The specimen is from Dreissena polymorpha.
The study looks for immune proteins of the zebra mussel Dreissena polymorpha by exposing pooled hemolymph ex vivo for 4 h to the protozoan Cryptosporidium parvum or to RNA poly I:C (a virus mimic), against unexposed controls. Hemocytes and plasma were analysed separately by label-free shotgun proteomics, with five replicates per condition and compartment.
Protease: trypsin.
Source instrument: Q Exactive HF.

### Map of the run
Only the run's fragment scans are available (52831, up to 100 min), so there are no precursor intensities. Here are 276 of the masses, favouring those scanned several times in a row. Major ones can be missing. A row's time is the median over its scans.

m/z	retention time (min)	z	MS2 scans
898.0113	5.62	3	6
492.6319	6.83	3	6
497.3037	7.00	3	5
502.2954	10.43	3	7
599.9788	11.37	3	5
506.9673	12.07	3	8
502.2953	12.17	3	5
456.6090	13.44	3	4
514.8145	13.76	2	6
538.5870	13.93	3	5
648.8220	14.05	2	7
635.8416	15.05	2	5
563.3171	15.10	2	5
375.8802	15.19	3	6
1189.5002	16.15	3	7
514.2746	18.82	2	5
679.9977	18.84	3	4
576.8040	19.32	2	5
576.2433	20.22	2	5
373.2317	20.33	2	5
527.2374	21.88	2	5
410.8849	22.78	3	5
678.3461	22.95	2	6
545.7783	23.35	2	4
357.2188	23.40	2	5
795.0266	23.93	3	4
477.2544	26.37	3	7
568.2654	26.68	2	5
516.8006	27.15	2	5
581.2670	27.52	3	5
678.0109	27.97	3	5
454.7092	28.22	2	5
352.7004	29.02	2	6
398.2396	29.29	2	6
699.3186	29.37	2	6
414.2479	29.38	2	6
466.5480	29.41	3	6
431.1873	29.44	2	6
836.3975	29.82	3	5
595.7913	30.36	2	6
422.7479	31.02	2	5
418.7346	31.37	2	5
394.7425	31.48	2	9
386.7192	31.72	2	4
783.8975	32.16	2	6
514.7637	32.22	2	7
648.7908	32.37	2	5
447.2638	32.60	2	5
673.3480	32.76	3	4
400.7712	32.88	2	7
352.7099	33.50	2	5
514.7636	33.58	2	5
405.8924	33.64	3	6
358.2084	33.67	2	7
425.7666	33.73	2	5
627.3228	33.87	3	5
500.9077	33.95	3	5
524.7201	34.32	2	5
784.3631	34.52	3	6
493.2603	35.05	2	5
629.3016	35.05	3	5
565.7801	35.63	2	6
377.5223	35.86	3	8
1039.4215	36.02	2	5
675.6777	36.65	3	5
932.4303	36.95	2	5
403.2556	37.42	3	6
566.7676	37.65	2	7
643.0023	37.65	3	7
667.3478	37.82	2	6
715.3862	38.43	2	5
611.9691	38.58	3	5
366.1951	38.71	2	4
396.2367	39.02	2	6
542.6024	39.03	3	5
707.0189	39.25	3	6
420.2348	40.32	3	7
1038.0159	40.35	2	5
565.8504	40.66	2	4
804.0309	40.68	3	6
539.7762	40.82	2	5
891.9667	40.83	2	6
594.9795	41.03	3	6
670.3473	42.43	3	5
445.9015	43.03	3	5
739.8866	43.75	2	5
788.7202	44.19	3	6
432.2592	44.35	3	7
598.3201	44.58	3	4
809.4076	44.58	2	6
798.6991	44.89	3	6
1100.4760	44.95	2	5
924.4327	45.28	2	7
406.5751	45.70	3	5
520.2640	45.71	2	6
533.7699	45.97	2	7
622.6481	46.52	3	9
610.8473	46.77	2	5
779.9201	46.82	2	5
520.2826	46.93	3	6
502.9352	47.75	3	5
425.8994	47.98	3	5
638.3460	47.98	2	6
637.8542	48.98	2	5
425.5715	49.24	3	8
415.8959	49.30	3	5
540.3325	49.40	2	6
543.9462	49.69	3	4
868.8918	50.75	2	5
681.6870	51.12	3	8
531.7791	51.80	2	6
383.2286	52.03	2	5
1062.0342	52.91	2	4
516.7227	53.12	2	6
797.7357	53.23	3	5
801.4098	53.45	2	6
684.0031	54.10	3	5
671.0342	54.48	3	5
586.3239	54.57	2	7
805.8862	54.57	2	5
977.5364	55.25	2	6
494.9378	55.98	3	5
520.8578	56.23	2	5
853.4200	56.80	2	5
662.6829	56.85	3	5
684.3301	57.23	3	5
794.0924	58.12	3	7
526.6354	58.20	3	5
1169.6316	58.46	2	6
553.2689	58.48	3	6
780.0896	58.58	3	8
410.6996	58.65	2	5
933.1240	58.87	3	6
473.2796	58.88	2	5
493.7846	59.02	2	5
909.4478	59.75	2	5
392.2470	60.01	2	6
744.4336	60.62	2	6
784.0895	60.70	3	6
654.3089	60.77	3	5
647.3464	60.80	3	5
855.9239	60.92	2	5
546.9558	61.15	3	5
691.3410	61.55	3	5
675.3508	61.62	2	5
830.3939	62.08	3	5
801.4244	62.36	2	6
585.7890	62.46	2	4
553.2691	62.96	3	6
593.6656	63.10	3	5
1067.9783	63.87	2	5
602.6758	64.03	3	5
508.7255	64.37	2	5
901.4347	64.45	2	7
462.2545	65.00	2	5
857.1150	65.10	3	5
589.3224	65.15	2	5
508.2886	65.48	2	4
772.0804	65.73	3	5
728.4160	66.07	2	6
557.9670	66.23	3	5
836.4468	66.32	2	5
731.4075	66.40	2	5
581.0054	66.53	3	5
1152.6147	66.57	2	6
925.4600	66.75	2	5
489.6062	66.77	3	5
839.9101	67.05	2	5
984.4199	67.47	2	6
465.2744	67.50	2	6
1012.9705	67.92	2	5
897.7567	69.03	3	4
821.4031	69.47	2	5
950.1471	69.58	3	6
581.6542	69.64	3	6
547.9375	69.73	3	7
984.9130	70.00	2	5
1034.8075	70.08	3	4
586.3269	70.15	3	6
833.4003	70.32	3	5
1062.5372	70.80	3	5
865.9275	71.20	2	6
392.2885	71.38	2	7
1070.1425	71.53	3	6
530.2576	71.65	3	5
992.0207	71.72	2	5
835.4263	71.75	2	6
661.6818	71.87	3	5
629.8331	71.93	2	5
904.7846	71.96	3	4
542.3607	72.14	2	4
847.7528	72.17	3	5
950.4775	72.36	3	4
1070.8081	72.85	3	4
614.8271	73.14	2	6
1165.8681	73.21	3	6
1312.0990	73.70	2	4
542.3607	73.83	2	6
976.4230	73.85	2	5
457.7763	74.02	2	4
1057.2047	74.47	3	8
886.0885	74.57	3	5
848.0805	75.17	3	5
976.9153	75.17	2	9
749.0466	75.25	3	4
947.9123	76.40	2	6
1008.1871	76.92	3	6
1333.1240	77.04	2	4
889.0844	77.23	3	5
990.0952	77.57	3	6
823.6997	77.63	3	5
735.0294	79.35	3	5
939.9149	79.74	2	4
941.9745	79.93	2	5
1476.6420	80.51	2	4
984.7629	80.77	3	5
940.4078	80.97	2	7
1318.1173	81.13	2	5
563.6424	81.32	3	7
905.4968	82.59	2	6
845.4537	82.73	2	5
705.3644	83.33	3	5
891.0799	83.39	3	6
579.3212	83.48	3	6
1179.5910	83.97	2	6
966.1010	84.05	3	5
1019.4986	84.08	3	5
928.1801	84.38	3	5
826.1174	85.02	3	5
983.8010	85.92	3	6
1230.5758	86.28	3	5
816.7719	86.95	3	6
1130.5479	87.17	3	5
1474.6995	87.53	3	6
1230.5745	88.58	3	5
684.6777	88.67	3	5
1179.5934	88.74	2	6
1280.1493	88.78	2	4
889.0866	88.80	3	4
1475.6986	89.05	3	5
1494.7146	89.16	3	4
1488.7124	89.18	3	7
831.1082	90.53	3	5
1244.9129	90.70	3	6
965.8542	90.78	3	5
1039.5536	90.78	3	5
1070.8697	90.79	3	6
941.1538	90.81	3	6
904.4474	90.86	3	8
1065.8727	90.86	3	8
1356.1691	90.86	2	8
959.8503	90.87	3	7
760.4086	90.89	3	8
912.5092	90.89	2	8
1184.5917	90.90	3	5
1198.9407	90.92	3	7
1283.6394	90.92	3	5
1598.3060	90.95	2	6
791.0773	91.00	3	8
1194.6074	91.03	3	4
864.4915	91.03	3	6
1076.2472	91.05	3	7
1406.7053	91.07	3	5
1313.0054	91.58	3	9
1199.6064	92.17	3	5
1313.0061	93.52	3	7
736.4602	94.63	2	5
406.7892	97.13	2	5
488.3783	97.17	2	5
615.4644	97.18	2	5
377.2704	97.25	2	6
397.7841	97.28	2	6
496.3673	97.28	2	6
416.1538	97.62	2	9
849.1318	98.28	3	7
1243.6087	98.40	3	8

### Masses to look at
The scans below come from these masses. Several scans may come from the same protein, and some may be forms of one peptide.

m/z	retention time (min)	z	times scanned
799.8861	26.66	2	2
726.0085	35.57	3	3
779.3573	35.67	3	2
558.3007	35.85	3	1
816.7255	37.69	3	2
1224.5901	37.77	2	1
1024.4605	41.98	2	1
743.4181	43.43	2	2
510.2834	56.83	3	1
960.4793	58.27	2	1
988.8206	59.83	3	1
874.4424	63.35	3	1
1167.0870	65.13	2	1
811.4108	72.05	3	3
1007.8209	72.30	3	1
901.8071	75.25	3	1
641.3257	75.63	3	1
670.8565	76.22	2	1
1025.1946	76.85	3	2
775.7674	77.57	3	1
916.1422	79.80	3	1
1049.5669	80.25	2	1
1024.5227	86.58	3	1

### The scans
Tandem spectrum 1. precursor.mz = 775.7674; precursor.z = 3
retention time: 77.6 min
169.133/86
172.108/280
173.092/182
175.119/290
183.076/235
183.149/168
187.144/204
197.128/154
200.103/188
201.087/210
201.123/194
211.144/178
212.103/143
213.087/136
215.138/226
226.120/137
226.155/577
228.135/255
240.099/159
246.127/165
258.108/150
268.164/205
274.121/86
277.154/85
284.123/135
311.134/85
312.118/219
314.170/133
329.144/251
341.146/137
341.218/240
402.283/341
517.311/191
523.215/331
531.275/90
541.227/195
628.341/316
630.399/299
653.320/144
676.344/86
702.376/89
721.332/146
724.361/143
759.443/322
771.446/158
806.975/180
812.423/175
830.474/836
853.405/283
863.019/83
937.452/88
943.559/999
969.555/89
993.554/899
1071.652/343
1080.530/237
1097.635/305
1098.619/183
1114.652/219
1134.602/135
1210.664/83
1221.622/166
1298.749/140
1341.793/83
Interpreted peaks: 402.283 (y3 +RVK); 517.311 (y4 +D); 630.399 (y5 +I); 759.443 (y6 +E); 830.474 (y7 +A); 943.559 (y8 +L); 1114.652 (y9 +K[Carbamyl]); 1341.793 (y11 +NI); 200.103 (b2 +QA); 329.144 (b3 +E); 1097.635 (y9-NH3); 183.076 (b2-NH3); 311.134 (b3-H2O); 312.118 (b3-NH3); 541.227 (b5-NH3); 653.320 (b6-H2O); 724.361 (b7-H2O); 853.405 (b8-H2O); 1080.530 (b10-H2O); 172.108 (a2); 173.092 (AE-CO internal); 187.144 (TL-CO internal); 197.128 (TL-H2O internal); 201.087 (AE internal); 215.138 (TL internal); 228.135 (LN internal); 240.099 (EQ-H2O internal); 258.108 (EQ internal); 314.170 (LAE internal); 341.218 (LNI internal)
Peptide: QAEQTLAELNIK[Carbamyl]LAEIDRVK (0.90)
Protein: Myosin motor domain-containing protein (DPMN_026642, A0A9D4RDQ0)

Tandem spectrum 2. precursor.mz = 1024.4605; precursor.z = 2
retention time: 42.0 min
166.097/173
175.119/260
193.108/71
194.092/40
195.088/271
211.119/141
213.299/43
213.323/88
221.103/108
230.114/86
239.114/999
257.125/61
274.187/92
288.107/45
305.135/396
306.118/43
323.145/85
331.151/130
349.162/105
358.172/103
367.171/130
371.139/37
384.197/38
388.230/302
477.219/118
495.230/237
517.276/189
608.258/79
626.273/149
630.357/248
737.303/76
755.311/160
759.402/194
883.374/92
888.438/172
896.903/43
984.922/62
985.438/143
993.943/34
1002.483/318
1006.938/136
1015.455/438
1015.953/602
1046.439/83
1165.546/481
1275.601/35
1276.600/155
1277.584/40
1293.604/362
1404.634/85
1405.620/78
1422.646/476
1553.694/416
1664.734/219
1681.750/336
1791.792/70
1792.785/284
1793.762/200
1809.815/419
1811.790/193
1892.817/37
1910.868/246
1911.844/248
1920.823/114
Interpreted peaks: 175.119 (y1 +R); 274.187 (y2 +V); 388.230 (y3 +N); 517.276 (y4 +E); 630.357 (y5 +L); 759.402 (y6 +E); 888.438 (y7 +E); 1002.483 (y8 +N); 1165.546 (y9 +Y); 1293.604 (y10 +Q); 1422.646 (y11 +E); 1553.694 (y12 +M); 1681.750 (y13 +Q); 1809.815 (y14 +Q); 1910.868 (y15 +T); 239.114 (b2 +HT); 367.171 (b3 +Q); 495.230 (b4 +Q); 626.273 (b5 +M); 755.311 (b6 +E); 883.374 (b7 +Q); 1046.439 (b8 +Y); 1275.601 (y10-H2O); 1404.634 (y11-H2O); 1405.620 (y11-NH3); 1664.734 (y13-NH3); 1791.792 (y14-H2O); 1792.785 (y14-NH3); 896.903 (y14-NH3++); 221.103 (b2-H2O); 349.162 (b3-H2O); 477.219 (b4-H2O); 608.258 (b5-H2O); 737.303 (b6-H2O); 211.119 (a2); 1015.455 (parent-H2O++); 1015.953 (parent-NH3++); 230.114 (TQ internal); 257.125 (QQ internal); 358.172 (TQQ internal)
Peptide: HTQQMEQYNEELENVR (0.99)
Protein: Myosin motor domain-containing protein (DPMN_026642, A0A9D4RDQ0)

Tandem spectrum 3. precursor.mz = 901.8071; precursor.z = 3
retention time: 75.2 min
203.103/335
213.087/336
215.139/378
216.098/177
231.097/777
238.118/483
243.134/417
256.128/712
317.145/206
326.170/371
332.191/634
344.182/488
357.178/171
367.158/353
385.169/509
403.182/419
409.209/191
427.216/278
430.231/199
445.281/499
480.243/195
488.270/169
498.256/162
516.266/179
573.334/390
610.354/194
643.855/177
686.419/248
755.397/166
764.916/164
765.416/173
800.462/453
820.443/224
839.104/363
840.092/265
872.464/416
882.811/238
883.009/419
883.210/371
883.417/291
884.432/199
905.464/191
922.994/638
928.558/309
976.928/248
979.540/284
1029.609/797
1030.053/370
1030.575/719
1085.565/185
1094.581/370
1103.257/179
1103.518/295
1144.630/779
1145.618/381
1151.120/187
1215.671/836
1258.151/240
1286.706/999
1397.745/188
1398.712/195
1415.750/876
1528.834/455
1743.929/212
Interpreted peaks: 332.191 (y3 +GQK); 445.281 (y4 +L); 573.334 (y5 +Q); 686.419 (y6 +I); 800.462 (y7 +N); 928.558 (y8 +K); 1029.609 (y9 +T); 1144.630 (y10 +D); 1215.671 (y11 +A); 1286.706 (y12 +A); 643.855 (y12++); 1415.750 (y13 +E); 1528.834 (y14 +L); 764.916 (y14++); 1743.929 (y16 +SQ); 872.464 (y16++); 922.994 (y17++ +T); 979.540 (y18++ +L); 1030.053 (y19++ +T); 1094.581 (y20++ +E); 1151.120 (y21++ +L); 403.182 (b4); 516.266 (b5 +L); 1397.745 (y13-H2O); 1398.712 (y13-NH3); 820.443 (y15-NH3++); 1085.565 (y20-H2O++); 256.128 (b3-H2O); 385.169 (b4-H2O); 498.256 (b5-H2O); 488.270 (a5); 203.103 (TT internal); 213.087 (TE-H2O internal); 215.139 (TL internal); 216.098 (SQ internal); 231.097 (TE internal); 243.134 (EL internal); 317.145 (TSQ internal); 326.170 (TEL-H2O internal); 344.182 (TEL internal); 430.231 (LTSQ internal); 765.416 (y14++ M+1)
Peptide: ATTELETLTSQLEAADTKNIQLGQK (0.99)
Protein: Myosin motor domain-containing protein (DPMN_026642, A0A9D4RDQ0)

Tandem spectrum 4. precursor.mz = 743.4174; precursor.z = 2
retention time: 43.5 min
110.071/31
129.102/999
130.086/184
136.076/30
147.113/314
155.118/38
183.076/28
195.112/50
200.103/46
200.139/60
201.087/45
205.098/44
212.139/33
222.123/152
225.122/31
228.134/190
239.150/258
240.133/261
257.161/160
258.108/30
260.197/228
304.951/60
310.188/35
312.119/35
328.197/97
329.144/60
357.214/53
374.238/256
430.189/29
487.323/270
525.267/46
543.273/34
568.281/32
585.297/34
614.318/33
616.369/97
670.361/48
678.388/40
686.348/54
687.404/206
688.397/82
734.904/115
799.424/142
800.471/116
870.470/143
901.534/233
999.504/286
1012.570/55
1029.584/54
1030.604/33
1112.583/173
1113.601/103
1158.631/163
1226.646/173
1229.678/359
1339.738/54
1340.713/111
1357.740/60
Interpreted peaks: 147.113 (y1 +K); 260.197 (y2 +I); 374.238 (y3 +N); 487.323 (y4 +L); 616.369 (y5 +E); 687.404 (y6 +A); 901.534 (y8 +TL); 1029.584 (y9 +Q); 1158.631 (y10 +E); 1229.678 (y11 +A); 1357.740 (y12 +Q); 257.161 (b2 +KQ); 328.197 (b3 +A); 585.297 (b5 +EQ); 686.348 (b6 +T); 799.424 (b7 +L); 870.470 (b8 +A); 999.504 (b9 +E); 1112.583 (b10 +L); 1226.646 (b11 +N); 1339.738 (b12 +I); 670.361 (b12++); 129.102 (y1-H2O); 130.086 (y1-NH3); 357.214 (y3-NH3); 1012.570 (y9-NH3); 1340.713 (y12-NH3); 239.150 (b2-H2O); 240.133 (b2-NH3); 310.188 (b3-H2O); 568.281 (b5-NH3); 734.904 (parent-NH3++); 183.076 (AE-H2O internal); 200.103 (QA internal); 200.139 (LN-CO internal); 201.087 (AE internal); 228.134 (LN internal); 258.108 (EQ internal); 329.144 (QAE internal); 430.189 (AEQT internal)
Peptide: KQAEQTLAELNIK (0.99)
Protein: Myosin motor domain-containing protein (DPMN_026642, A0A9D4RDQ0)

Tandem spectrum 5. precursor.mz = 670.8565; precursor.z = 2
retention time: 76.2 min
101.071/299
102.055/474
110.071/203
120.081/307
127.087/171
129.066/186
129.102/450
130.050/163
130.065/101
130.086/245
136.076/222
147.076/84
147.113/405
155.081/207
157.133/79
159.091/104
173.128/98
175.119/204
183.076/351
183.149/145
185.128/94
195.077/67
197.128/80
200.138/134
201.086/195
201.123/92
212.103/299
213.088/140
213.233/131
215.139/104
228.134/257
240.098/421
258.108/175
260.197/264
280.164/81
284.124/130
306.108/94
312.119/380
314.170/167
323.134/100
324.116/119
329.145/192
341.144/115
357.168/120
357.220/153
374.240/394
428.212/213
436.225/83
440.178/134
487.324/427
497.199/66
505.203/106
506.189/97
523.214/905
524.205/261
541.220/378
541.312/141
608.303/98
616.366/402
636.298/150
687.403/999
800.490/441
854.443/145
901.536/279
Compared with scan 4, this peptide measures about 145.12 Da lighter. Shared peaks include scan 4's y1, y2, y3, y4, y5, y6 and y8. Moved by the same mass: that scan's b3 to 183.076 (b2 here), b5 to 440.178 (b4 here), b6 to 541.220 (b5 here).
Interpreted peaks: 147.113 (y1 +K); 260.197 (y2 +I); 374.240 (y3 +N); 487.324 (y4 +L); 616.366 (y5 +E); 687.403 (y6 +A); 800.490 (y7 +L); 901.536 (y8 +T); 183.076 (b2 +[Gln->pyro-Glu]-QA); 312.119 (b3 +E); 440.178 (b4 +Q); 541.220 (b5 +T); 129.102 (y1-H2O); 130.086 (y1-NH3); 523.214 (b5-H2O); 636.298 (b6-H2O); 155.081 (a2); 284.124 (a3); 157.133 (LA-CO internal); 185.128 (LA internal); 197.128 (TL-H2O internal); 200.138 (LN-CO internal); 201.086 (AE internal); 215.139 (TL internal); 228.134 (LN internal); 240.098 (EQ-H2O internal); 258.108 (EQ internal); 314.170 (LAE internal); 329.145 (AEQ internal); 428.212 (AELN internal); 101.071 (imm(Q)); 102.055 (imm(E))
Peptide: [Gln->pyro-Glu]-QAEQTLAELNIK (0.99)
Protein: Myosin motor domain-containing protein (DPMN_026642, A0A9D4RDQ0)

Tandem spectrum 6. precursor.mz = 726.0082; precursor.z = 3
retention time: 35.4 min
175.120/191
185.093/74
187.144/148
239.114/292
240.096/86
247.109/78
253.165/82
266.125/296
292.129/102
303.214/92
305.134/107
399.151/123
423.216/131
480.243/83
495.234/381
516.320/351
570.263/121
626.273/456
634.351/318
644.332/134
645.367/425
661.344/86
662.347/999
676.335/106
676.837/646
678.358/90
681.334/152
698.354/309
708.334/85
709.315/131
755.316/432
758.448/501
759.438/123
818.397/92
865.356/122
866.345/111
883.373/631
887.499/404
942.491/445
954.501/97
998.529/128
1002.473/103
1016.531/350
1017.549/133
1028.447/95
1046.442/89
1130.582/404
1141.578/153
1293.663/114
Compared with scan 2, the neutral mass is about 128.10 Da heavier. Recurring here: that scan's b2, b4, b5, b6, b7 and b8. Moved by the same mass: that scan's y1 to 303.214 (y2 here), y3 to 516.320 (y4 here), y4 to 645.367 (y5 here), y5 to 758.448 (y6 here), y6 to 887.499 (y7 here).
Interpreted peaks: 303.214 (y2 +RK); 516.320 (y4 +NV); 645.367 (y5 +E); 758.448 (y6 +L); 887.499 (y7 +E); 1016.531 (y8 +E); 1130.582 (y9 +N); 1293.663 (y10 +Y); 239.114 (b2 +HT); 495.234 (b4 +QQ); 626.273 (b5 +M); 755.316 (b6 +E); 883.373 (b7 +Q); 1046.442 (b8 +Y); 998.529 (y8-H2O); 865.356 (b7-H2O); 866.345 (b7-NH3); 292.129 (QY internal)
Peptide: HTQQMEQYNEELENVRK (0.99)
Protein: Myosin motor domain-containing protein (DPMN_026642, A0A9D4RDQ0)

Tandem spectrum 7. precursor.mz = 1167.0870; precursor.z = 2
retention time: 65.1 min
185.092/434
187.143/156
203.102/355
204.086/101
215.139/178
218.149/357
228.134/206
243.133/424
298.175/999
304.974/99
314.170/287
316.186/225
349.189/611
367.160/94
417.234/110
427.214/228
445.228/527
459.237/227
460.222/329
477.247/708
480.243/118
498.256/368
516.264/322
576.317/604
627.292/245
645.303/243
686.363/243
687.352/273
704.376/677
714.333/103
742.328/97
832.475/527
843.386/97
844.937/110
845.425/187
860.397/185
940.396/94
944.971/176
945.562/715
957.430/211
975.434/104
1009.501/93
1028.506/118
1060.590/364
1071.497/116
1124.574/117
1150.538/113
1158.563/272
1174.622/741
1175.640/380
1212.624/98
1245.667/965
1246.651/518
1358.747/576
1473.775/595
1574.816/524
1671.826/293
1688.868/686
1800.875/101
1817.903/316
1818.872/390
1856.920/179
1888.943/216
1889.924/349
Interpreted peaks: 218.149 (y2 +AK); 349.189 (y3 +M); 477.247 (y4 +Q); 576.317 (y5 +V); 704.376 (y6 +Q); 832.475 (y7 +K); 945.562 (y8 +L); 1060.590 (y9 +D); 1174.622 (y10 +N); 1245.667 (y11 +A); 1358.747 (y12 +L); 1473.775 (y13 +D); 1574.816 (y14 +T); 1688.868 (y15 +N); 844.937 (y15++); 1817.903 (y16 +E); 1888.943 (y17 +A); 944.971 (y17++); 1009.501 (y18++ +E); 203.102 (b2 +TT); 316.186 (b3 +L); 445.228 (b4 +E); 516.264 (b5 +A); 645.303 (b6 +E); 860.397 (b8 +NT); 975.434 (b9 +D); 1856.920 (b17); 459.237 (y4-H2O); 460.222 (y4-NH3); 687.352 (y6-NH3); 1671.826 (y15-NH3); 1800.875 (y16-NH3); 185.092 (b2-H2O); 298.175 (b3-H2O); 427.214 (b4-H2O); 498.256 (b5-H2O); 627.292 (b6-H2O); 742.328 (b7-NH3); 843.386 (b8-NH3); 957.430 (b9-H2O); 1071.497 (b10-NH3); 417.234 (a4); 1158.563 (parent-NH3++); 187.143 (TL-CO internal); 215.139 (TL internal); 228.134 (QV internal); 243.133 (LE internal); 314.170 (LEA internal)
Peptide: TTLEAENTDLANDLKQVQMAK (0.99)
Protein: Myosin motor domain-containing protein (DPMN_026642, A0A9D4RDQ0)

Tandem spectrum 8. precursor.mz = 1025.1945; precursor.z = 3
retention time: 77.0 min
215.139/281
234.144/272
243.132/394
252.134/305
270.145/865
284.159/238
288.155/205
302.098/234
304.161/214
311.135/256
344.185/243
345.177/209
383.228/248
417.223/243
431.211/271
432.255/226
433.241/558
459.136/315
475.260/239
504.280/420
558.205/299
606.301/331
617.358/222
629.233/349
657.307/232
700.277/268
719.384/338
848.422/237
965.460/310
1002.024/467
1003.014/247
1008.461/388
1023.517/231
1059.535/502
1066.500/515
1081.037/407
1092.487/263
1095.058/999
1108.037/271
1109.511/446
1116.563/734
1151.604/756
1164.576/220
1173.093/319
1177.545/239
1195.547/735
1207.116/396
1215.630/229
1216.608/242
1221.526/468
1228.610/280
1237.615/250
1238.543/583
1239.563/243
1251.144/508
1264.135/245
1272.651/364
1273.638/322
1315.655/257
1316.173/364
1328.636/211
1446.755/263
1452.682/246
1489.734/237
Interpreted peaks: -
Peptide: unknown

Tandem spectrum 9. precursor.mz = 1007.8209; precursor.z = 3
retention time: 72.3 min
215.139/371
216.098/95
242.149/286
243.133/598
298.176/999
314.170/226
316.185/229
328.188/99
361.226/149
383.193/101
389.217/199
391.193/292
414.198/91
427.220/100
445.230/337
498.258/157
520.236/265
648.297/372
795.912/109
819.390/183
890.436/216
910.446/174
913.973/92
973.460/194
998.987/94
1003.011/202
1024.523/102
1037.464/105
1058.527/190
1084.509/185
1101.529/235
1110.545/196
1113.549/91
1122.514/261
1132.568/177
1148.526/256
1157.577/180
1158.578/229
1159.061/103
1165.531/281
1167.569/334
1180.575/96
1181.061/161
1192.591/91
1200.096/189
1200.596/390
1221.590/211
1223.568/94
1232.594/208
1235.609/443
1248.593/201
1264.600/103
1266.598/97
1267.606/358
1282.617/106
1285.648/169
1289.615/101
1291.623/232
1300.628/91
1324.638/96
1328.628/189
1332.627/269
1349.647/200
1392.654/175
Interpreted peaks: 391.193 (y3 +SER); 520.236 (y4 +E); 648.297 (y5 +Q); 819.390 (y6 +K[Carbamyl]); 890.436 (y7 +A); 1037.464 (y8 +M[Oxidation]); 1165.531 (y9 +Q); 1264.600 (y10 +V); 1392.654 (y11 +Q); 316.185 (b3 +TTL); 445.230 (b4 +E); 1101.529 (y9-CH4SO); 1200.596 (y10-CH4SO); 1180.575 (y20-NH3++); 298.176 (b3-H2O); 427.220 (b4-H2O); 498.258 (b5-H2O); 314.170 (LEA internal); 414.198 (DLAN internal)
Peptide: TTLEAENTDLANDLKQVQM[Oxidation]AK[Carbamyl]QESER (0.40)
Protein: Myosin motor domain-containing protein (DPMN_026642, A0A9D4RDQ0), if the peptide is right

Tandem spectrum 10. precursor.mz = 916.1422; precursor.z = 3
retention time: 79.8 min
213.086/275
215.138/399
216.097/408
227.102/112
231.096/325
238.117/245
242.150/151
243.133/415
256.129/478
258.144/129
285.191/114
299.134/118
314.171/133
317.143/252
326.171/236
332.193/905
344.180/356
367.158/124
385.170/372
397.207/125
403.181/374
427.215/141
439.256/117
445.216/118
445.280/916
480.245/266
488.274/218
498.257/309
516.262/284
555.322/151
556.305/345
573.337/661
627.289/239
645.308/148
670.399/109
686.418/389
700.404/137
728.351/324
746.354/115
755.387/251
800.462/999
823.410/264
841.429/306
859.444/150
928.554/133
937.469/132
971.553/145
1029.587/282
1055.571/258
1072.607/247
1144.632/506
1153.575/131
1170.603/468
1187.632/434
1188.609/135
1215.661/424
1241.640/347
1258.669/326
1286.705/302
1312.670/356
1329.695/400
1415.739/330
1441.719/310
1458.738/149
Relative to scan 3, the neutral mass is about 43.01 Da heavier. Shared peaks include scan 3's b4, b5, y3, y4, y5, y6 and y7. Shifted by that mass: scan 3's y8 to 971.553, y9 to 1072.607, y10 to 1187.632, y11 to 1258.669, y12 to 1329.695.
Interpreted peaks: 332.193 (y3 +GQK); 445.280 (y4 +L); 573.337 (y5 +Q); 686.418 (y6 +I); 800.462 (y7 +N); 971.553 (y8 +K[Carbamyl]); 1072.607 (y9 +T); 1187.632 (y10 +D); 1258.669 (y11 +A); 1329.695 (y12 +A); 1458.738 (y13 +E); 403.181 (b4); 516.262 (b5 +L); 645.308 (b6 +E); 746.354 (b7 +T); 859.444 (b8 +L); 258.144 (y2-NH3); 556.305 (y5-NH3); 1055.571 (y9-NH3); 1170.603 (y10-NH3); 1241.640 (y11-NH3); 1312.670 (y12-NH3); 1441.719 (y13-NH3); 256.129 (b3-H2O); 385.170 (b4-H2O); 498.257 (b5-H2O); 627.289 (b6-H2O); 728.351 (b7-H2O); 841.429 (b8-H2O); 213.086 (TE-H2O internal); 215.138 (TL internal); 216.097 (SQ internal); 231.096 (TE internal); 242.150 (QL internal); 243.133 (EL internal); 299.134 (TSQ-H2O internal); 314.171 (LEA internal); 317.143 (TSQ internal); 326.171 (TEL-H2O internal); 344.180 (TEL internal)
Peptide: ATTELETLTSQLEAADTK[Carbamyl]NIQLGQK (0.90)
Protein: Myosin motor domain-containing protein (DPMN_026642, A0A9D4RDQ0)

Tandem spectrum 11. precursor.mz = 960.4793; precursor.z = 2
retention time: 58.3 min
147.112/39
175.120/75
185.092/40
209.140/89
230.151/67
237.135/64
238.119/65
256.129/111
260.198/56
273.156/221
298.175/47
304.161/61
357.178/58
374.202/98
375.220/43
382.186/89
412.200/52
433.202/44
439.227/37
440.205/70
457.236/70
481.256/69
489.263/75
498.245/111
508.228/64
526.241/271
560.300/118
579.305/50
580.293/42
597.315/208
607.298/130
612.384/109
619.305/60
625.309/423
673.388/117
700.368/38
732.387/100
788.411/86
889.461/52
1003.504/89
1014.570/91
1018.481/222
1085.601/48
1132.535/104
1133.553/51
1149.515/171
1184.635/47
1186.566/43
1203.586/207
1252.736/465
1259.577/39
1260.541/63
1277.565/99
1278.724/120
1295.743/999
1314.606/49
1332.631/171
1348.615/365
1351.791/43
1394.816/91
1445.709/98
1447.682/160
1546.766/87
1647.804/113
Interpreted peaks: 147.112 (y1 +K); 260.198 (y2 +L); 375.220 (y3 +D); 489.263 (y4 +N); 560.300 (y5 +A); 673.388 (y6 +L); 889.461 (y8 +TD); 1003.504 (y9 +N); 1203.586 (y11 +AE); 1332.631 (y12 +E); 1445.709 (y13 +L); 1546.766 (y14 +T); 1647.804 (y15 +T); 273.156 (b2 +TK[Carbamyl]); 374.202 (b3 +T); 788.411 (b7); 1132.535 (b10 +ENT); 1186.566 (y11-NH3); 1314.606 (y12-H2O); 256.129 (b2-NH3); 357.178 (b3-NH3); 457.236 (b4-H2O)
Peptide: TK[Carbamyl]TTLEAENTDLANDLK (0.90)
Protein: Myosin motor domain-containing protein (DPMN_026642, A0A9D4RDQ0)

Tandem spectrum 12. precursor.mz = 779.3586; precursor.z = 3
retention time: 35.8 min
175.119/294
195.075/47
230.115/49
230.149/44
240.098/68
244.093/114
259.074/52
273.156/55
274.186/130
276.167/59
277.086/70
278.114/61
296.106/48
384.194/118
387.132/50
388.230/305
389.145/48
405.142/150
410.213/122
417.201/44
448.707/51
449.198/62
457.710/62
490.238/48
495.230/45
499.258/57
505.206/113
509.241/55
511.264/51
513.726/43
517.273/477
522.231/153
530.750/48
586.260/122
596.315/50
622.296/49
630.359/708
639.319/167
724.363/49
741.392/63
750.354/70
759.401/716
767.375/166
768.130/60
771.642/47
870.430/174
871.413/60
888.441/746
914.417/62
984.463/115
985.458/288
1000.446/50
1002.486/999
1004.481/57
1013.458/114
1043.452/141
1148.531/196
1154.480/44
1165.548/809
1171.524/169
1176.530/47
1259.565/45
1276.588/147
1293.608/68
Compared with scan 2, this peptide measures about 288.15 Da heavier. Recurring here: that scan's y3, y4, y5, y6, y7, y8, y9 and y10. Moved by the same mass: that scan's b5 to 914.417 (b7 here), b6 to 1043.452 (b8 here), b7 to 1171.524 (b9 here).
Interpreted peaks: 175.119 (y1 +R); 274.186 (y2 +V); 388.230 (y3 +N); 517.273 (y4 +E); 630.359 (y5 +L); 759.401 (y6 +E); 888.441 (y7 +E); 1002.486 (y8 +N); 1165.548 (y9 +Y); 1293.608 (y10 +Q); 273.156 (b2 +TK[Carbamyl]); 410.213 (b3 +H); 511.264 (b4 +T); 639.319 (b5 +Q); 767.375 (b6 +Q); 384.194 (b6++); 914.417 (b7 +M[Oxidation]); 457.710 (b7++); 1043.452 (b8 +E); 522.231 (b8++); 1171.524 (b9 +Q); 586.260 (b9++); 499.258 (y4-H2O); 741.392 (y6-H2O); 870.430 (y7-H2O); 871.413 (y7-NH3); 984.463 (y8-H2O); 985.458 (y8-NH3); 1148.531 (y9-NH3); 1276.588 (y10-NH3); 622.296 (b5-NH3); 750.354 (b6-NH3); 448.707 (b7-H2O++); 449.198 (b7-NH3++); 513.726 (b8-NH3++); 1154.480 (b9-NH3); 230.115 (TQ internal); 244.093 (NE internal); 259.074 (M[Oxidation]E-H2O internal); 277.086 (M[Oxidation]E internal); 278.114 (YN internal); 387.132 (QM[Oxidation]E-H2O internal); 405.142 (QM[Oxidation]E internal); 495.230 (HTQQ internal); 505.206 (TQQM[Oxidation] internal)
Peptide: TK[Carbamyl]HTQQM[Oxidation]EQYNEELENVR (0.90)
Protein: Myosin motor domain-containing protein (DPMN_026642, A0A9D4RDQ0)

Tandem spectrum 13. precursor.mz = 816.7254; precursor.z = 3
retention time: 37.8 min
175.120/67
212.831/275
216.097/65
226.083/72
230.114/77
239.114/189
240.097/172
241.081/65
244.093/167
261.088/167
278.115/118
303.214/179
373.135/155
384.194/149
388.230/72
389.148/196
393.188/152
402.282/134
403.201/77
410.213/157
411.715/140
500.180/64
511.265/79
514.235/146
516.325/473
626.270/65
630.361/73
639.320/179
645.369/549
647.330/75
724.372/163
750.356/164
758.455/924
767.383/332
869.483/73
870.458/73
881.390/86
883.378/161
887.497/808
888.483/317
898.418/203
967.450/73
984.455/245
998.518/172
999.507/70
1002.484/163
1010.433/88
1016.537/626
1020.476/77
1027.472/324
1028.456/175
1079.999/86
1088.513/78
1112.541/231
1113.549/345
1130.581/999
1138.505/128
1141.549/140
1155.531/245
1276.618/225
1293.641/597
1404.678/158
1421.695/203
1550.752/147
Relative to scan 12, this peptide measures about 112.10 Da heavier. The peaks in common include scan 12's b3, b4, b5, b6 and b6++. Moved by the same mass: scan 12's b8 to 1155.531 (b9 here).
Interpreted peaks: 303.214 (y2 +RK); 402.282 (y3 +V); 516.325 (y4 +N); 645.369 (y5 +E); 758.455 (y6 +L); 887.497 (y7 +E); 1016.537 (y8 +E); 1130.581 (y9 +N); 1293.641 (y10 +Y); 647.330 (y10++); 1421.695 (y11 +Q); 1550.752 (y12 +E); 1088.513 (y17++); 410.213 (b3 +TK[Carbamyl]H); 511.265 (b4 +T); 639.320 (b5 +Q); 767.383 (b6 +Q); 384.194 (b6++); 898.418 (b7 +M); 1027.472 (b8 +E); 514.235 (b8++); 1155.531 (b9 +Q); 869.483 (y7-H2O); 870.458 (y7-NH3); 998.518 (y8-H2O); 999.507 (y8-NH3); 1113.549 (y9-NH3); 1276.618 (y10-NH3); 1404.678 (y11-NH3); 1079.999 (y17-NH3++); 393.188 (b3-NH3); 750.356 (b6-NH3); 881.390 (b7-NH3); 1010.433 (b8-NH3); 1138.505 (b9-NH3); 216.097 (NE-CO internal); 226.083 (NE-H2O internal); 230.114 (TQ internal); 239.114 (HT internal); 244.093 (NE internal); 261.088 (ME internal); 278.115 (YN internal); 373.135 (NEE internal); 389.148 (QME internal)
Peptide: TK[Carbamyl]HTQQMEQYNEELENVRK (0.80) / [Carbamyl]-TKHTQQMEQYNEELENVRK (0.05)
Protein: Myosin motor domain-containing protein (DPMN_026642, A0A9D4RDQ0)

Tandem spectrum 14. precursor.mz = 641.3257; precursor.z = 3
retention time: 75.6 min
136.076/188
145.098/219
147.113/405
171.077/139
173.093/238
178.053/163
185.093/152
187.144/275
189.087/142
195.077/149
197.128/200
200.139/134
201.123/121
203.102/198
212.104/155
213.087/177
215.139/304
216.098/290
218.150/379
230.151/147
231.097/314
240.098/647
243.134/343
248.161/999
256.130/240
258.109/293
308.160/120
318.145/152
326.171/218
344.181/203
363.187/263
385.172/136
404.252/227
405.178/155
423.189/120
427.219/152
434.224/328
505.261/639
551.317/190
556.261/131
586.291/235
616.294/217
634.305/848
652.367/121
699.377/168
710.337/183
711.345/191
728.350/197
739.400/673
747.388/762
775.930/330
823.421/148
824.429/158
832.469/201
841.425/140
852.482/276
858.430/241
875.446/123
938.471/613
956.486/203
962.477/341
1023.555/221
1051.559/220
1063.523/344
Relative to scan 3, this peptide measures about 781.44 Da lighter. Shifted by that mass: that scan's y8 to 147.113 (y1 here), y9 to 248.161 (y2 here), y10 to 363.187 (y3 here), y11 to 434.224 (y4 here), y12 to 505.261 (y5 here).
Interpreted peaks: 147.113 (y1 +K); 248.161 (y2 +T); 363.187 (y3 +D); 434.224 (y4 +A); 505.261 (y5 +A); 634.305 (y6 +E); 747.388 (y7 +L); 875.446 (y8 +Q); 962.477 (y9 +S); 1063.523 (y10 +T); 173.093 (b2 +AT); 230.151 (y2-H2O); 616.294 (y6-H2O); 256.130 (b3-H2O); 385.172 (b4-H2O); 728.350 (b7-H2O); 841.425 (b8-H2O); 145.098 (a2); 258.109 (AAD internal); 326.171 (TEL-H2O internal); 344.181 (TEL internal)
Peptide: ATTELETLTSQLEAADTK (0.99)
Protein: Myosin motor domain-containing protein (DPMN_026642, A0A9D4RDQ0)

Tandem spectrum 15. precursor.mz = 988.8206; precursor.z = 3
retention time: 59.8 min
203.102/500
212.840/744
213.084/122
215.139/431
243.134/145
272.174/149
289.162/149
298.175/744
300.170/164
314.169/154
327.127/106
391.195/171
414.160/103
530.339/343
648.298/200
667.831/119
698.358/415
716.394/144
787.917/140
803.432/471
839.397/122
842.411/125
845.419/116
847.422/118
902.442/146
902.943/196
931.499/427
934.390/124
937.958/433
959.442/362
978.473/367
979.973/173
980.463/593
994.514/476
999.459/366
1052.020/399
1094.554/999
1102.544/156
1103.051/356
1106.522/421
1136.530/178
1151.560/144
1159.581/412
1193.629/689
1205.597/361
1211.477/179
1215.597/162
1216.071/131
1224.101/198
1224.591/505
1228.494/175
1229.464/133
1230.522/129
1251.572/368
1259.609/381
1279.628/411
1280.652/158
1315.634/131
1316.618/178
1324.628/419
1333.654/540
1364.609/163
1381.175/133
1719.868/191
Interpreted peaks: 391.195 (y3 +SER); 648.298 (y5 +QE); 847.422 (y7 +AK); 978.473 (y8 +M); 1106.522 (y9 +Q); 1205.597 (y10 +V); 1333.654 (y11 +Q); 787.917 (y13++ +LK); 845.419 (y14++ +D); 902.442 (y15++ +N); 937.958 (y16++ +A); 994.514 (y17++ +L); 1052.020 (y18++ +D); 1102.544 (y19++ +T); 1159.581 (y20++ +N); 1224.101 (y21++ +E); 1259.609 (y22++ +A); 203.102 (b2 +TT); 1315.634 (y11-H2O); 1316.618 (y11-NH3); 1215.597 (y21-NH3++); 298.175 (b3-H2O); 314.169 (LEA internal); 902.943 (y15++ M+1); 1103.051 (y19++ M+1)
Peptide: TTLEAENTDLANDLKQVQMAKQESER at M+2 (0.98)
Protein: Myosin motor domain-containing protein (DPMN_026642, A0A9D4RDQ0)

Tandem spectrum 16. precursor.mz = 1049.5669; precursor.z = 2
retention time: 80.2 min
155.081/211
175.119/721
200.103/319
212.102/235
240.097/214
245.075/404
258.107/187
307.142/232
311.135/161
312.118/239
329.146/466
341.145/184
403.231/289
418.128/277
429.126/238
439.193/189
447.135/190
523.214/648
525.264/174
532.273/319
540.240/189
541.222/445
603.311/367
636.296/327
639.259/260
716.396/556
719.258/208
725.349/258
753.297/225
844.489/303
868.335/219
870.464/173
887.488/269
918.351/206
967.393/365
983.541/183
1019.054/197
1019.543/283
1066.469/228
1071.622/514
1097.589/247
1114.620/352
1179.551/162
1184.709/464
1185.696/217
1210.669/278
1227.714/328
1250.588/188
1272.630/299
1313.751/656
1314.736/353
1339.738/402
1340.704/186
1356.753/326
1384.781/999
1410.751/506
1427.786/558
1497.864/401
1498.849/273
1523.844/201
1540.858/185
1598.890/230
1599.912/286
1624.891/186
Against scan 1, this peptide measures about 227.16 Da lighter. Recurring here: scan 1's b2 and b3. Shifted by that mass: scan 1's y3 to 175.119 (y1 here), y5 to 403.231 (y3 here), y6 to 532.273 (y4 here), y7 to 603.311 (y5 here), y8 to 716.396 (y6 here).
Interpreted peaks: 175.119 (y1 +R); 403.231 (y3 +ID); 532.273 (y4 +E); 603.311 (y5 +A); 716.396 (y6 +L); 887.488 (y7 +K[Carbamyl]); 1114.620 (y9 +NI); 1227.714 (y10 +L); 1356.753 (y11 +E); 1427.786 (y12 +A); 1540.858 (y13 +L); 200.103 (b2 +QA); 329.146 (b3 +E); 870.464 (y7-NH3); 1097.589 (y9-NH3); 1210.669 (y10-NH3); 1339.738 (y11-NH3); 1410.751 (y12-NH3); 1523.844 (y13-NH3); 1624.891 (y14-NH3); 311.135 (b3-H2O); 312.118 (b3-NH3); 439.193 (b4-H2O); 540.240 (b5-H2O); 541.222 (b5-NH3); 725.349 (b7-NH3); 240.097 (EQ-H2O internal); 258.107 (EQ internal)
Peptide: QAEQTLAELNIK[Carbamyl]LAEIDR (0.85)
Protein: Myosin motor domain-containing protein (DPMN_026642, A0A9D4RDQ0)

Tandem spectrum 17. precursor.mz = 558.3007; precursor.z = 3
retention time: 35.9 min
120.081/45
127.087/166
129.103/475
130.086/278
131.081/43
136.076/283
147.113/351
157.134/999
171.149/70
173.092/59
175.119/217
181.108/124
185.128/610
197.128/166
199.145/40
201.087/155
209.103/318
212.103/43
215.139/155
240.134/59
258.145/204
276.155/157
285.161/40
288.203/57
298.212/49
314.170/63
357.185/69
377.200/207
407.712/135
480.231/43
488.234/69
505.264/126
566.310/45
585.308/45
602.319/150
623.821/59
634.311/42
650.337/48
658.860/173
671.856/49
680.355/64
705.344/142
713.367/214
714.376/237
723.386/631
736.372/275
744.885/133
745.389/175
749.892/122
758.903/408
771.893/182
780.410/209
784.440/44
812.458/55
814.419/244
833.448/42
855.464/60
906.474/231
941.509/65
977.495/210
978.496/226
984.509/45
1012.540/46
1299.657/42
Interpreted peaks: 147.113 (y1 +K); 276.155 (y2 +E); 377.200 (y3 +T); 505.264 (y4 +Q); 634.311 (y5 +E); 705.344 (y6 +A); 566.310 (y9++ +RVK[Carbamyl]); 623.821 (y10++ +D); 680.355 (y11++ +I); 744.885 (y12++ +E); 780.410 (y13++ +A); 185.128 (b2 +LA); 314.170 (b3 +E); 129.103 (y1-H2O); 130.086 (y1-NH3); 258.145 (y2-H2O); 488.234 (y4-NH3); 671.856 (y11-NH3++); 736.372 (y12-NH3++); 771.893 (y13-NH3++); 157.134 (a2); 173.092 (AE-CO internal); 201.087 (AE internal); 745.389 (y12++ M+1)
Peptide: LAEIDRVK[Carbamyl]AEQTEK (0.75)
Protein: Myosin motor domain-containing protein (DPMN_026642, A0A9D4RDQ0), if the peptide is right

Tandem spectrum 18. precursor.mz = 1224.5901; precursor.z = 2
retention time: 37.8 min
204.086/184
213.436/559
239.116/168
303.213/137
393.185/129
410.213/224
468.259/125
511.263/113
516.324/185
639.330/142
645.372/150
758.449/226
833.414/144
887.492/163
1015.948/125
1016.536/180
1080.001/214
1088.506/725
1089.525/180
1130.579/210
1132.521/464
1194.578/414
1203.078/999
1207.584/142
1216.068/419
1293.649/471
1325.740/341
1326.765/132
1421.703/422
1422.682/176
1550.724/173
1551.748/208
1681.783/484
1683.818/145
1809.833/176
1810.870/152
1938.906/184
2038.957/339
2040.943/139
Relative to scan 12, this peptide measures about 112.11 Da heavier. The peaks in common include that scan's b3, b4 and b5.
Interpreted peaks: 303.213 (y2 +RK); 516.324 (y4 +NV); 645.372 (y5 +E); 758.449 (y6 +L); 887.492 (y7 +E); 1016.536 (y8 +E); 1130.579 (y9 +N); 1293.649 (y10 +Y); 1421.703 (y11 +Q); 1550.724 (y12 +E); 1681.783 (y13 +M); 1809.833 (y14 +Q); 2038.957 (y16 +TQ); 1088.506 (y17++ +H); 410.213 (b3 +TK[Carbamyl]H); 511.263 (b4 +T); 639.330 (b5 +Q); 1080.001 (y17-NH3++); 393.185 (b3-NH3); 1216.068 (parent-NH3++)
Peptide: TK[Carbamyl]HTQQMEQYNEELENVRK (0.80) / [Carbamyl]-TKHTQQMEQYNEELENVRK (0.05)
Protein: Myosin motor domain-containing protein (DPMN_026642, A0A9D4RDQ0)

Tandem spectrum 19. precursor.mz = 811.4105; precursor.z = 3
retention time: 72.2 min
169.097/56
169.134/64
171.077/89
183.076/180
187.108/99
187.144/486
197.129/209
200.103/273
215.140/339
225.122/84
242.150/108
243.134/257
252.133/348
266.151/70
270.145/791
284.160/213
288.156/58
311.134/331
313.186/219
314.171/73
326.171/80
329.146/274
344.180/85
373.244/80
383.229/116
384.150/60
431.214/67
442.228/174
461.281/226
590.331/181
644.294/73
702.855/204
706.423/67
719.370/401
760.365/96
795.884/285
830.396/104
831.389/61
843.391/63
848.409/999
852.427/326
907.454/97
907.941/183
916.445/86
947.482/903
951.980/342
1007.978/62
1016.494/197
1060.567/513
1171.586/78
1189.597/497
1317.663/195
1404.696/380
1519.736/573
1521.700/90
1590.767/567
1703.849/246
Interpreted peaks: 461.281 (y4); 590.331 (y5 +E); 719.370 (y6 +E); 848.409 (y7 +E); 947.482 (y8 +V); 1060.567 (y9 +L); 1189.597 (y10 +E); 1317.663 (y11 +Q); 1404.696 (y12 +S); 702.855 (y12++); 1519.736 (y13 +D); 760.365 (y13++); 1590.767 (y14 +A); 795.884 (y14++); 1703.849 (y15 +L); 852.427 (y15++); 916.445 (y16++ +Q); 951.980 (y17++ +A); 1016.494 (y18++ +E); 187.108 (b2 +VS); 288.156 (b3 +T); 830.396 (y7-H2O); 831.389 (y7-NH3); 1171.586 (y10-H2O); 907.454 (y16-H2O++); 907.941 (y16-NH3++); 1007.978 (y18-NH3++); 169.097 (b2-H2O); 270.145 (b3-H2O); 383.229 (b4-H2O); 187.144 (TL-CO internal); 197.129 (TL-H2O internal); 200.103 (AQ internal); 215.140 (TL internal); 225.122 (LE-H2O internal); 242.150 (QL internal); 243.134 (LE internal); 311.134 (EAQ-H2O internal); 313.186 (AQL internal); 314.171 (LEA internal); 326.171 (TLE-H2O internal); 329.146 (EAQ internal); 344.180 (TLE internal); 431.214 (STLE internal); 442.228 (LEAQ internal)
Peptide: VSTLEAQLADSQELVEEETRGK (0.99)
Protein: Myosin motor domain-containing protein (DPMN_026642, A0A9D4RDQ0)

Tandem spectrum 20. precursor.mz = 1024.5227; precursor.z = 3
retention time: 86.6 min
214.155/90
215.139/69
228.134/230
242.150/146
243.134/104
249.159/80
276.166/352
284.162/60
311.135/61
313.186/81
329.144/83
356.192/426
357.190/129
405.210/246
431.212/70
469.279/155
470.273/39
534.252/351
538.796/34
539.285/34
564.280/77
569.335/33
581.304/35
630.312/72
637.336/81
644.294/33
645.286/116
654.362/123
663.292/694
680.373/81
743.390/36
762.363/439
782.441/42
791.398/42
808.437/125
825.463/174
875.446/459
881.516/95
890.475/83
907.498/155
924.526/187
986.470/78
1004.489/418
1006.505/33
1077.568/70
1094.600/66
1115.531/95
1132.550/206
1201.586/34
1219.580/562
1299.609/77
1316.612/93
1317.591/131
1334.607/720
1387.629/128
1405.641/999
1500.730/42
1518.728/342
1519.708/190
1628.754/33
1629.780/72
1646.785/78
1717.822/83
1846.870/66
Interpreted peaks: 276.166 (y2 +TR); 405.210 (y3 +E); 534.252 (y4 +E); 663.292 (y5 +E); 762.363 (y6 +V); 875.446 (y7 +L); 1004.489 (y8 +E); 1132.550 (y9 +Q); 1219.580 (y10 +S); 1334.607 (y11 +D); 1405.641 (y12 +A); 1518.728 (y13 +L); 1646.785 (y14 +Q); 1717.822 (y15 +A); 1846.870 (y16 +E); 228.134 (b2 +NI); 356.192 (b3 +Q); 469.279 (b4 +L); 654.362 (b6 +GQ); 825.463 (b7 +K[Carbamyl]); 924.526 (b8 +V); 645.286 (y5-H2O); 986.470 (y8-H2O); 1115.531 (y9-NH3); 1317.591 (y11-NH3); 1387.629 (y12-H2O); 1500.730 (y13-H2O); 637.336 (b6-NH3); 808.437 (b7-NH3); 907.498 (b8-NH3); 1094.600 (b10-H2O); 214.155 (IQ-CO internal); 215.139 (TL internal); 242.150 (IQ internal); 243.134 (LE internal); 311.135 (EAQ-H2O internal); 313.186 (AQL internal); 329.144 (EAQ internal); 357.190 (GQK[Carbamyl] internal); 431.212 (STLE internal); 470.273 (LGQK[Carbamyl] internal)
Peptide: NIQLGQK[Carbamyl]VSTLEAQLADSQELVEEETR (0.90)
Protein: Myosin motor domain-containing protein (DPMN_026642, A0A9D4RDQ0)

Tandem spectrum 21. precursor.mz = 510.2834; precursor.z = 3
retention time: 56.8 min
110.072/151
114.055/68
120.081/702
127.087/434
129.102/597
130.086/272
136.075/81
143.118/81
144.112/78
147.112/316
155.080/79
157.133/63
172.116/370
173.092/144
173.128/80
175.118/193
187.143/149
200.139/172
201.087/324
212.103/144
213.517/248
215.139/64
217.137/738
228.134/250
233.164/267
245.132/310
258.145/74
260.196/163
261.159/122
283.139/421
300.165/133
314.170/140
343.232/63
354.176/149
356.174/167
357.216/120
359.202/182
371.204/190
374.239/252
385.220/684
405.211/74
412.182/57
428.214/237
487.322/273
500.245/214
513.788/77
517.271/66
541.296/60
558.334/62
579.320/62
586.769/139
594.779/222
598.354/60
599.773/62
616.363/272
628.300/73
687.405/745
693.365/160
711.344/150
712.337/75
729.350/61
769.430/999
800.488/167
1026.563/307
Compared with scan 4, this peptide measures about 43.01 Da heavier. Shared peaks include scan 4's y1, y2, y3, y4, y5 and y6. Shifted by that mass: that scan's b2 to 300.165, b3 to 371.204, b5 to 628.300, b6 to 729.350.
Interpreted peaks: 147.112 (y1 +K); 260.196 (y2 +I); 374.239 (y3 +N); 487.322 (y4 +L); 616.363 (y5 +E); 687.405 (y6 +A); 800.488 (y7 +L); 300.165 (b2 +K[Carbamyl]Q); 371.204 (b3 +A); 500.245 (b4 +E); 628.300 (b5 +Q); 729.350 (b6 +T); 129.102 (y1-H2O); 130.086 (y1-NH3); 357.216 (y3-NH3); 598.354 (y5-H2O); 283.139 (b2-NH3); 354.176 (b3-NH3); 711.344 (b6-H2O); 356.174 (b6-H2O++); 144.112 (a1); 314.170 (LAE internal); 428.214 (AELN internal)
Peptide: K[Carbamyl]QAEQTLAELNIK (0.80) / [Carbamyl]-KQAEQTLAELNIK (0.10)
Protein: Myosin motor domain-containing protein (DPMN_026642, A0A9D4RDQ0)

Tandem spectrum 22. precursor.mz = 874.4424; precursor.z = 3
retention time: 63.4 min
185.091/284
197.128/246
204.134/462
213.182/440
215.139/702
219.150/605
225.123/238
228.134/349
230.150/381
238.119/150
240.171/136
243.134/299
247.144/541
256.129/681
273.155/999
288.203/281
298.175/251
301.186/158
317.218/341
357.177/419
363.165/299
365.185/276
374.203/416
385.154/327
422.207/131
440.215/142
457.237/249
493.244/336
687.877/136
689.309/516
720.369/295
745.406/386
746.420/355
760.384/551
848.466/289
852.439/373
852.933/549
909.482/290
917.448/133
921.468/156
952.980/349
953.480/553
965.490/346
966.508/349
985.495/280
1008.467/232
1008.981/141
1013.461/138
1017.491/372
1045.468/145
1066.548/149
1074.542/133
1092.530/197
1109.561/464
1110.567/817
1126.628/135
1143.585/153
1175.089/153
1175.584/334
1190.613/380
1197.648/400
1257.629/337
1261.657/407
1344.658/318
Relative to scan 11, the neutral mass is about 701.36 Da heavier. Shared peaks include that scan's b2 and b3. Shifted by that mass: that scan's y1 to 848.466 (y7 here), y4 to 1190.613 (y10 here), y5 to 1261.657 (y11 here).
Interpreted peaks: 365.185 (y3 +M[Oxidation]AK); 493.244 (y4 +Q); 720.369 (y6 +QV); 848.466 (y7 +K); 1190.613 (y10 +NDL); 1261.657 (y11 +A); 687.877 (y12++ +L); 852.933 (y15++ +NTD); 952.980 (y17++ +AE); 1017.491 (y18++ +E); 1175.089 (y21++ +TTL); 273.155 (b2 +TK[Carbamyl]); 374.203 (b3 +T); 917.448 (b8); 301.186 (y3-CH4SO); 1126.628 (y10-CH4SO); 985.495 (y18-CH4SO++); 1008.981 (y18-NH3++); 256.129 (b2-NH3); 357.177 (b3-NH3); 457.237 (b4-H2O); 953.480 (y17++ M+1); 1175.584 (y21++ M+1)
Peptide: TK[Carbamyl]TTLEAENTDLANDLKQVQM[Oxidation]AK (0.90)
Protein: Myosin motor domain-containing protein (DPMN_026642, A0A9D4RDQ0)

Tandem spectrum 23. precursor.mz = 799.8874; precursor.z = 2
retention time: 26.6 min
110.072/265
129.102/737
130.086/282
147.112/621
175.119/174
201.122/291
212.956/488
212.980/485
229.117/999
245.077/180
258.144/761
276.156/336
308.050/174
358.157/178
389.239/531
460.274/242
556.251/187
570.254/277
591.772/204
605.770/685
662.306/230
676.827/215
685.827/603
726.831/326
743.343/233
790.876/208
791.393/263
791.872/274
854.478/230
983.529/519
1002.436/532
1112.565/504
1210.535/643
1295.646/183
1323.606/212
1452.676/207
Interpreted peaks: 147.112 (y1 +K); 276.156 (y2 +E); 389.239 (y3 +L); 460.274 (y4 +A); 854.478 (y7 +TRH); 983.529 (y8 +E); 1112.565 (y9 +E); 685.827 (y11++ +EE); 743.343 (y12++ +D); 229.117 (b2 +LD); 358.157 (b3 +E); 1002.436 (b8); 570.254 (b9++ +H); 1210.535 (b10 +A); 605.770 (b10++); 1323.606 (b11 +L); 662.306 (b11++); 1452.676 (b12 +E); 726.831 (b12++); 129.102 (y1-H2O); 130.086 (y1-NH3); 258.144 (y2-H2O); 676.827 (y11-H2O++); 201.122 (a2); 790.876 (parent-H2O++); 245.077 (DE internal); 110.072 (imm(H))
Peptide: LDEEEETRHALEK (0.99)
Protein: Myosin motor domain-containing protein (DPMN_026642, A0A9D4RDQ0)

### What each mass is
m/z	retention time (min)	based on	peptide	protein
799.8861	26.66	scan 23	LDEEEETRHALEK	Myosin motor domain-containing protein (A0A9D4RDQ0)
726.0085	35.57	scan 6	HTQQMEQYNEELENVRK	Myosin motor domain-containing protein (A0A9D4RDQ0)
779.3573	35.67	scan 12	TK[Carbamyl]HTQQM[Oxidation]EQYNEELENVR	Myosin motor domain-containing protein (A0A9D4RDQ0)
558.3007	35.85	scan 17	LAEIDRVK[Carbamyl]AEQTEK (uncertain)	Myosin motor domain-containing protein (A0A9D4RDQ0), if the peptide is right
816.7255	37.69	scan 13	TK[Carbamyl]HTQQMEQYNEELENVRK (site uncertain)	Myosin motor domain-containing protein (A0A9D4RDQ0)
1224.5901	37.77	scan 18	TK[Carbamyl]HTQQMEQYNEELENVRK (site uncertain)	Myosin motor domain-containing protein (A0A9D4RDQ0)
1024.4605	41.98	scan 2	HTQQMEQYNEELENVR	Myosin motor domain-containing protein (A0A9D4RDQ0)
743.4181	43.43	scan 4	KQAEQTLAELNIK	Myosin motor domain-containing protein (A0A9D4RDQ0)
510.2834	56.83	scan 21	K[Carbamyl]QAEQTLAELNIK (site uncertain)	Myosin motor domain-containing protein (A0A9D4RDQ0)
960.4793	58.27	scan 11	TK[Carbamyl]TTLEAENTDLANDLK	Myosin motor domain-containing protein (A0A9D4RDQ0)
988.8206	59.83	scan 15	TTLEAENTDLANDLKQVQMAKQESER at M+2	Myosin motor domain-containing protein (A0A9D4RDQ0)
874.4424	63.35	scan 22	TK[Carbamyl]TTLEAENTDLANDLKQVQM[Oxidation]AK	Myosin motor domain-containing protein (A0A9D4RDQ0)
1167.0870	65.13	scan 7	TTLEAENTDLANDLKQVQMAK	Myosin motor domain-containing protein (A0A9D4RDQ0)
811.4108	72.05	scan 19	VSTLEAQLADSQELVEEETRGK	Myosin motor domain-containing protein (A0A9D4RDQ0)
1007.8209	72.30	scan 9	TTLEAENTDLANDLKQVQM[Oxidation]AK[Carbamyl]QESER (only a guess)	Myosin motor domain-containing protein (A0A9D4RDQ0), if the peptide is right
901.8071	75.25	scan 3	ATTELETLTSQLEAADTKNIQLGQK	Myosin motor domain-containing protein (A0A9D4RDQ0)
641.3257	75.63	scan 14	ATTELETLTSQLEAADTK	Myosin motor domain-containing protein (A0A9D4RDQ0)
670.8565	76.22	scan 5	[Gln->pyro-Glu]-QAEQTLAELNIK	Myosin motor domain-containing protein (A0A9D4RDQ0)
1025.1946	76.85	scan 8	unknown	-
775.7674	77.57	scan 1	QAEQTLAELNIK[Carbamyl]LAEIDRVK	Myosin motor domain-containing protein (A0A9D4RDQ0)
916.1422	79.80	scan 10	ATTELETLTSQLEAADTK[Carbamyl]NIQLGQK	Myosin motor domain-containing protein (A0A9D4RDQ0)
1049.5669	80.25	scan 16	QAEQTLAELNIK[Carbamyl]LAEIDR	Myosin motor domain-containing protein (A0A9D4RDQ0)
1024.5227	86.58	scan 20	NIQLGQK[Carbamyl]VSTLEAQLADSQELVEEETR	Myosin motor domain-containing protein (A0A9D4RDQ0)

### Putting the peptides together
- Scans 1, 2, 3, 4, 5, 6, 7, 10, 11, 12, 13, 14, 15, 16, 18, 19, 20, 21, 22 and 23: 17 peptides of Myosin motor domain-containing protein (DPMN_026642, A0A9D4RDQ0). These scans cover residues 1092-1110, 1118-1145, 1148-1168, 1178-1224 and 1245-1257 of its 1856 residues. Scans 9 and 17 may belong here too.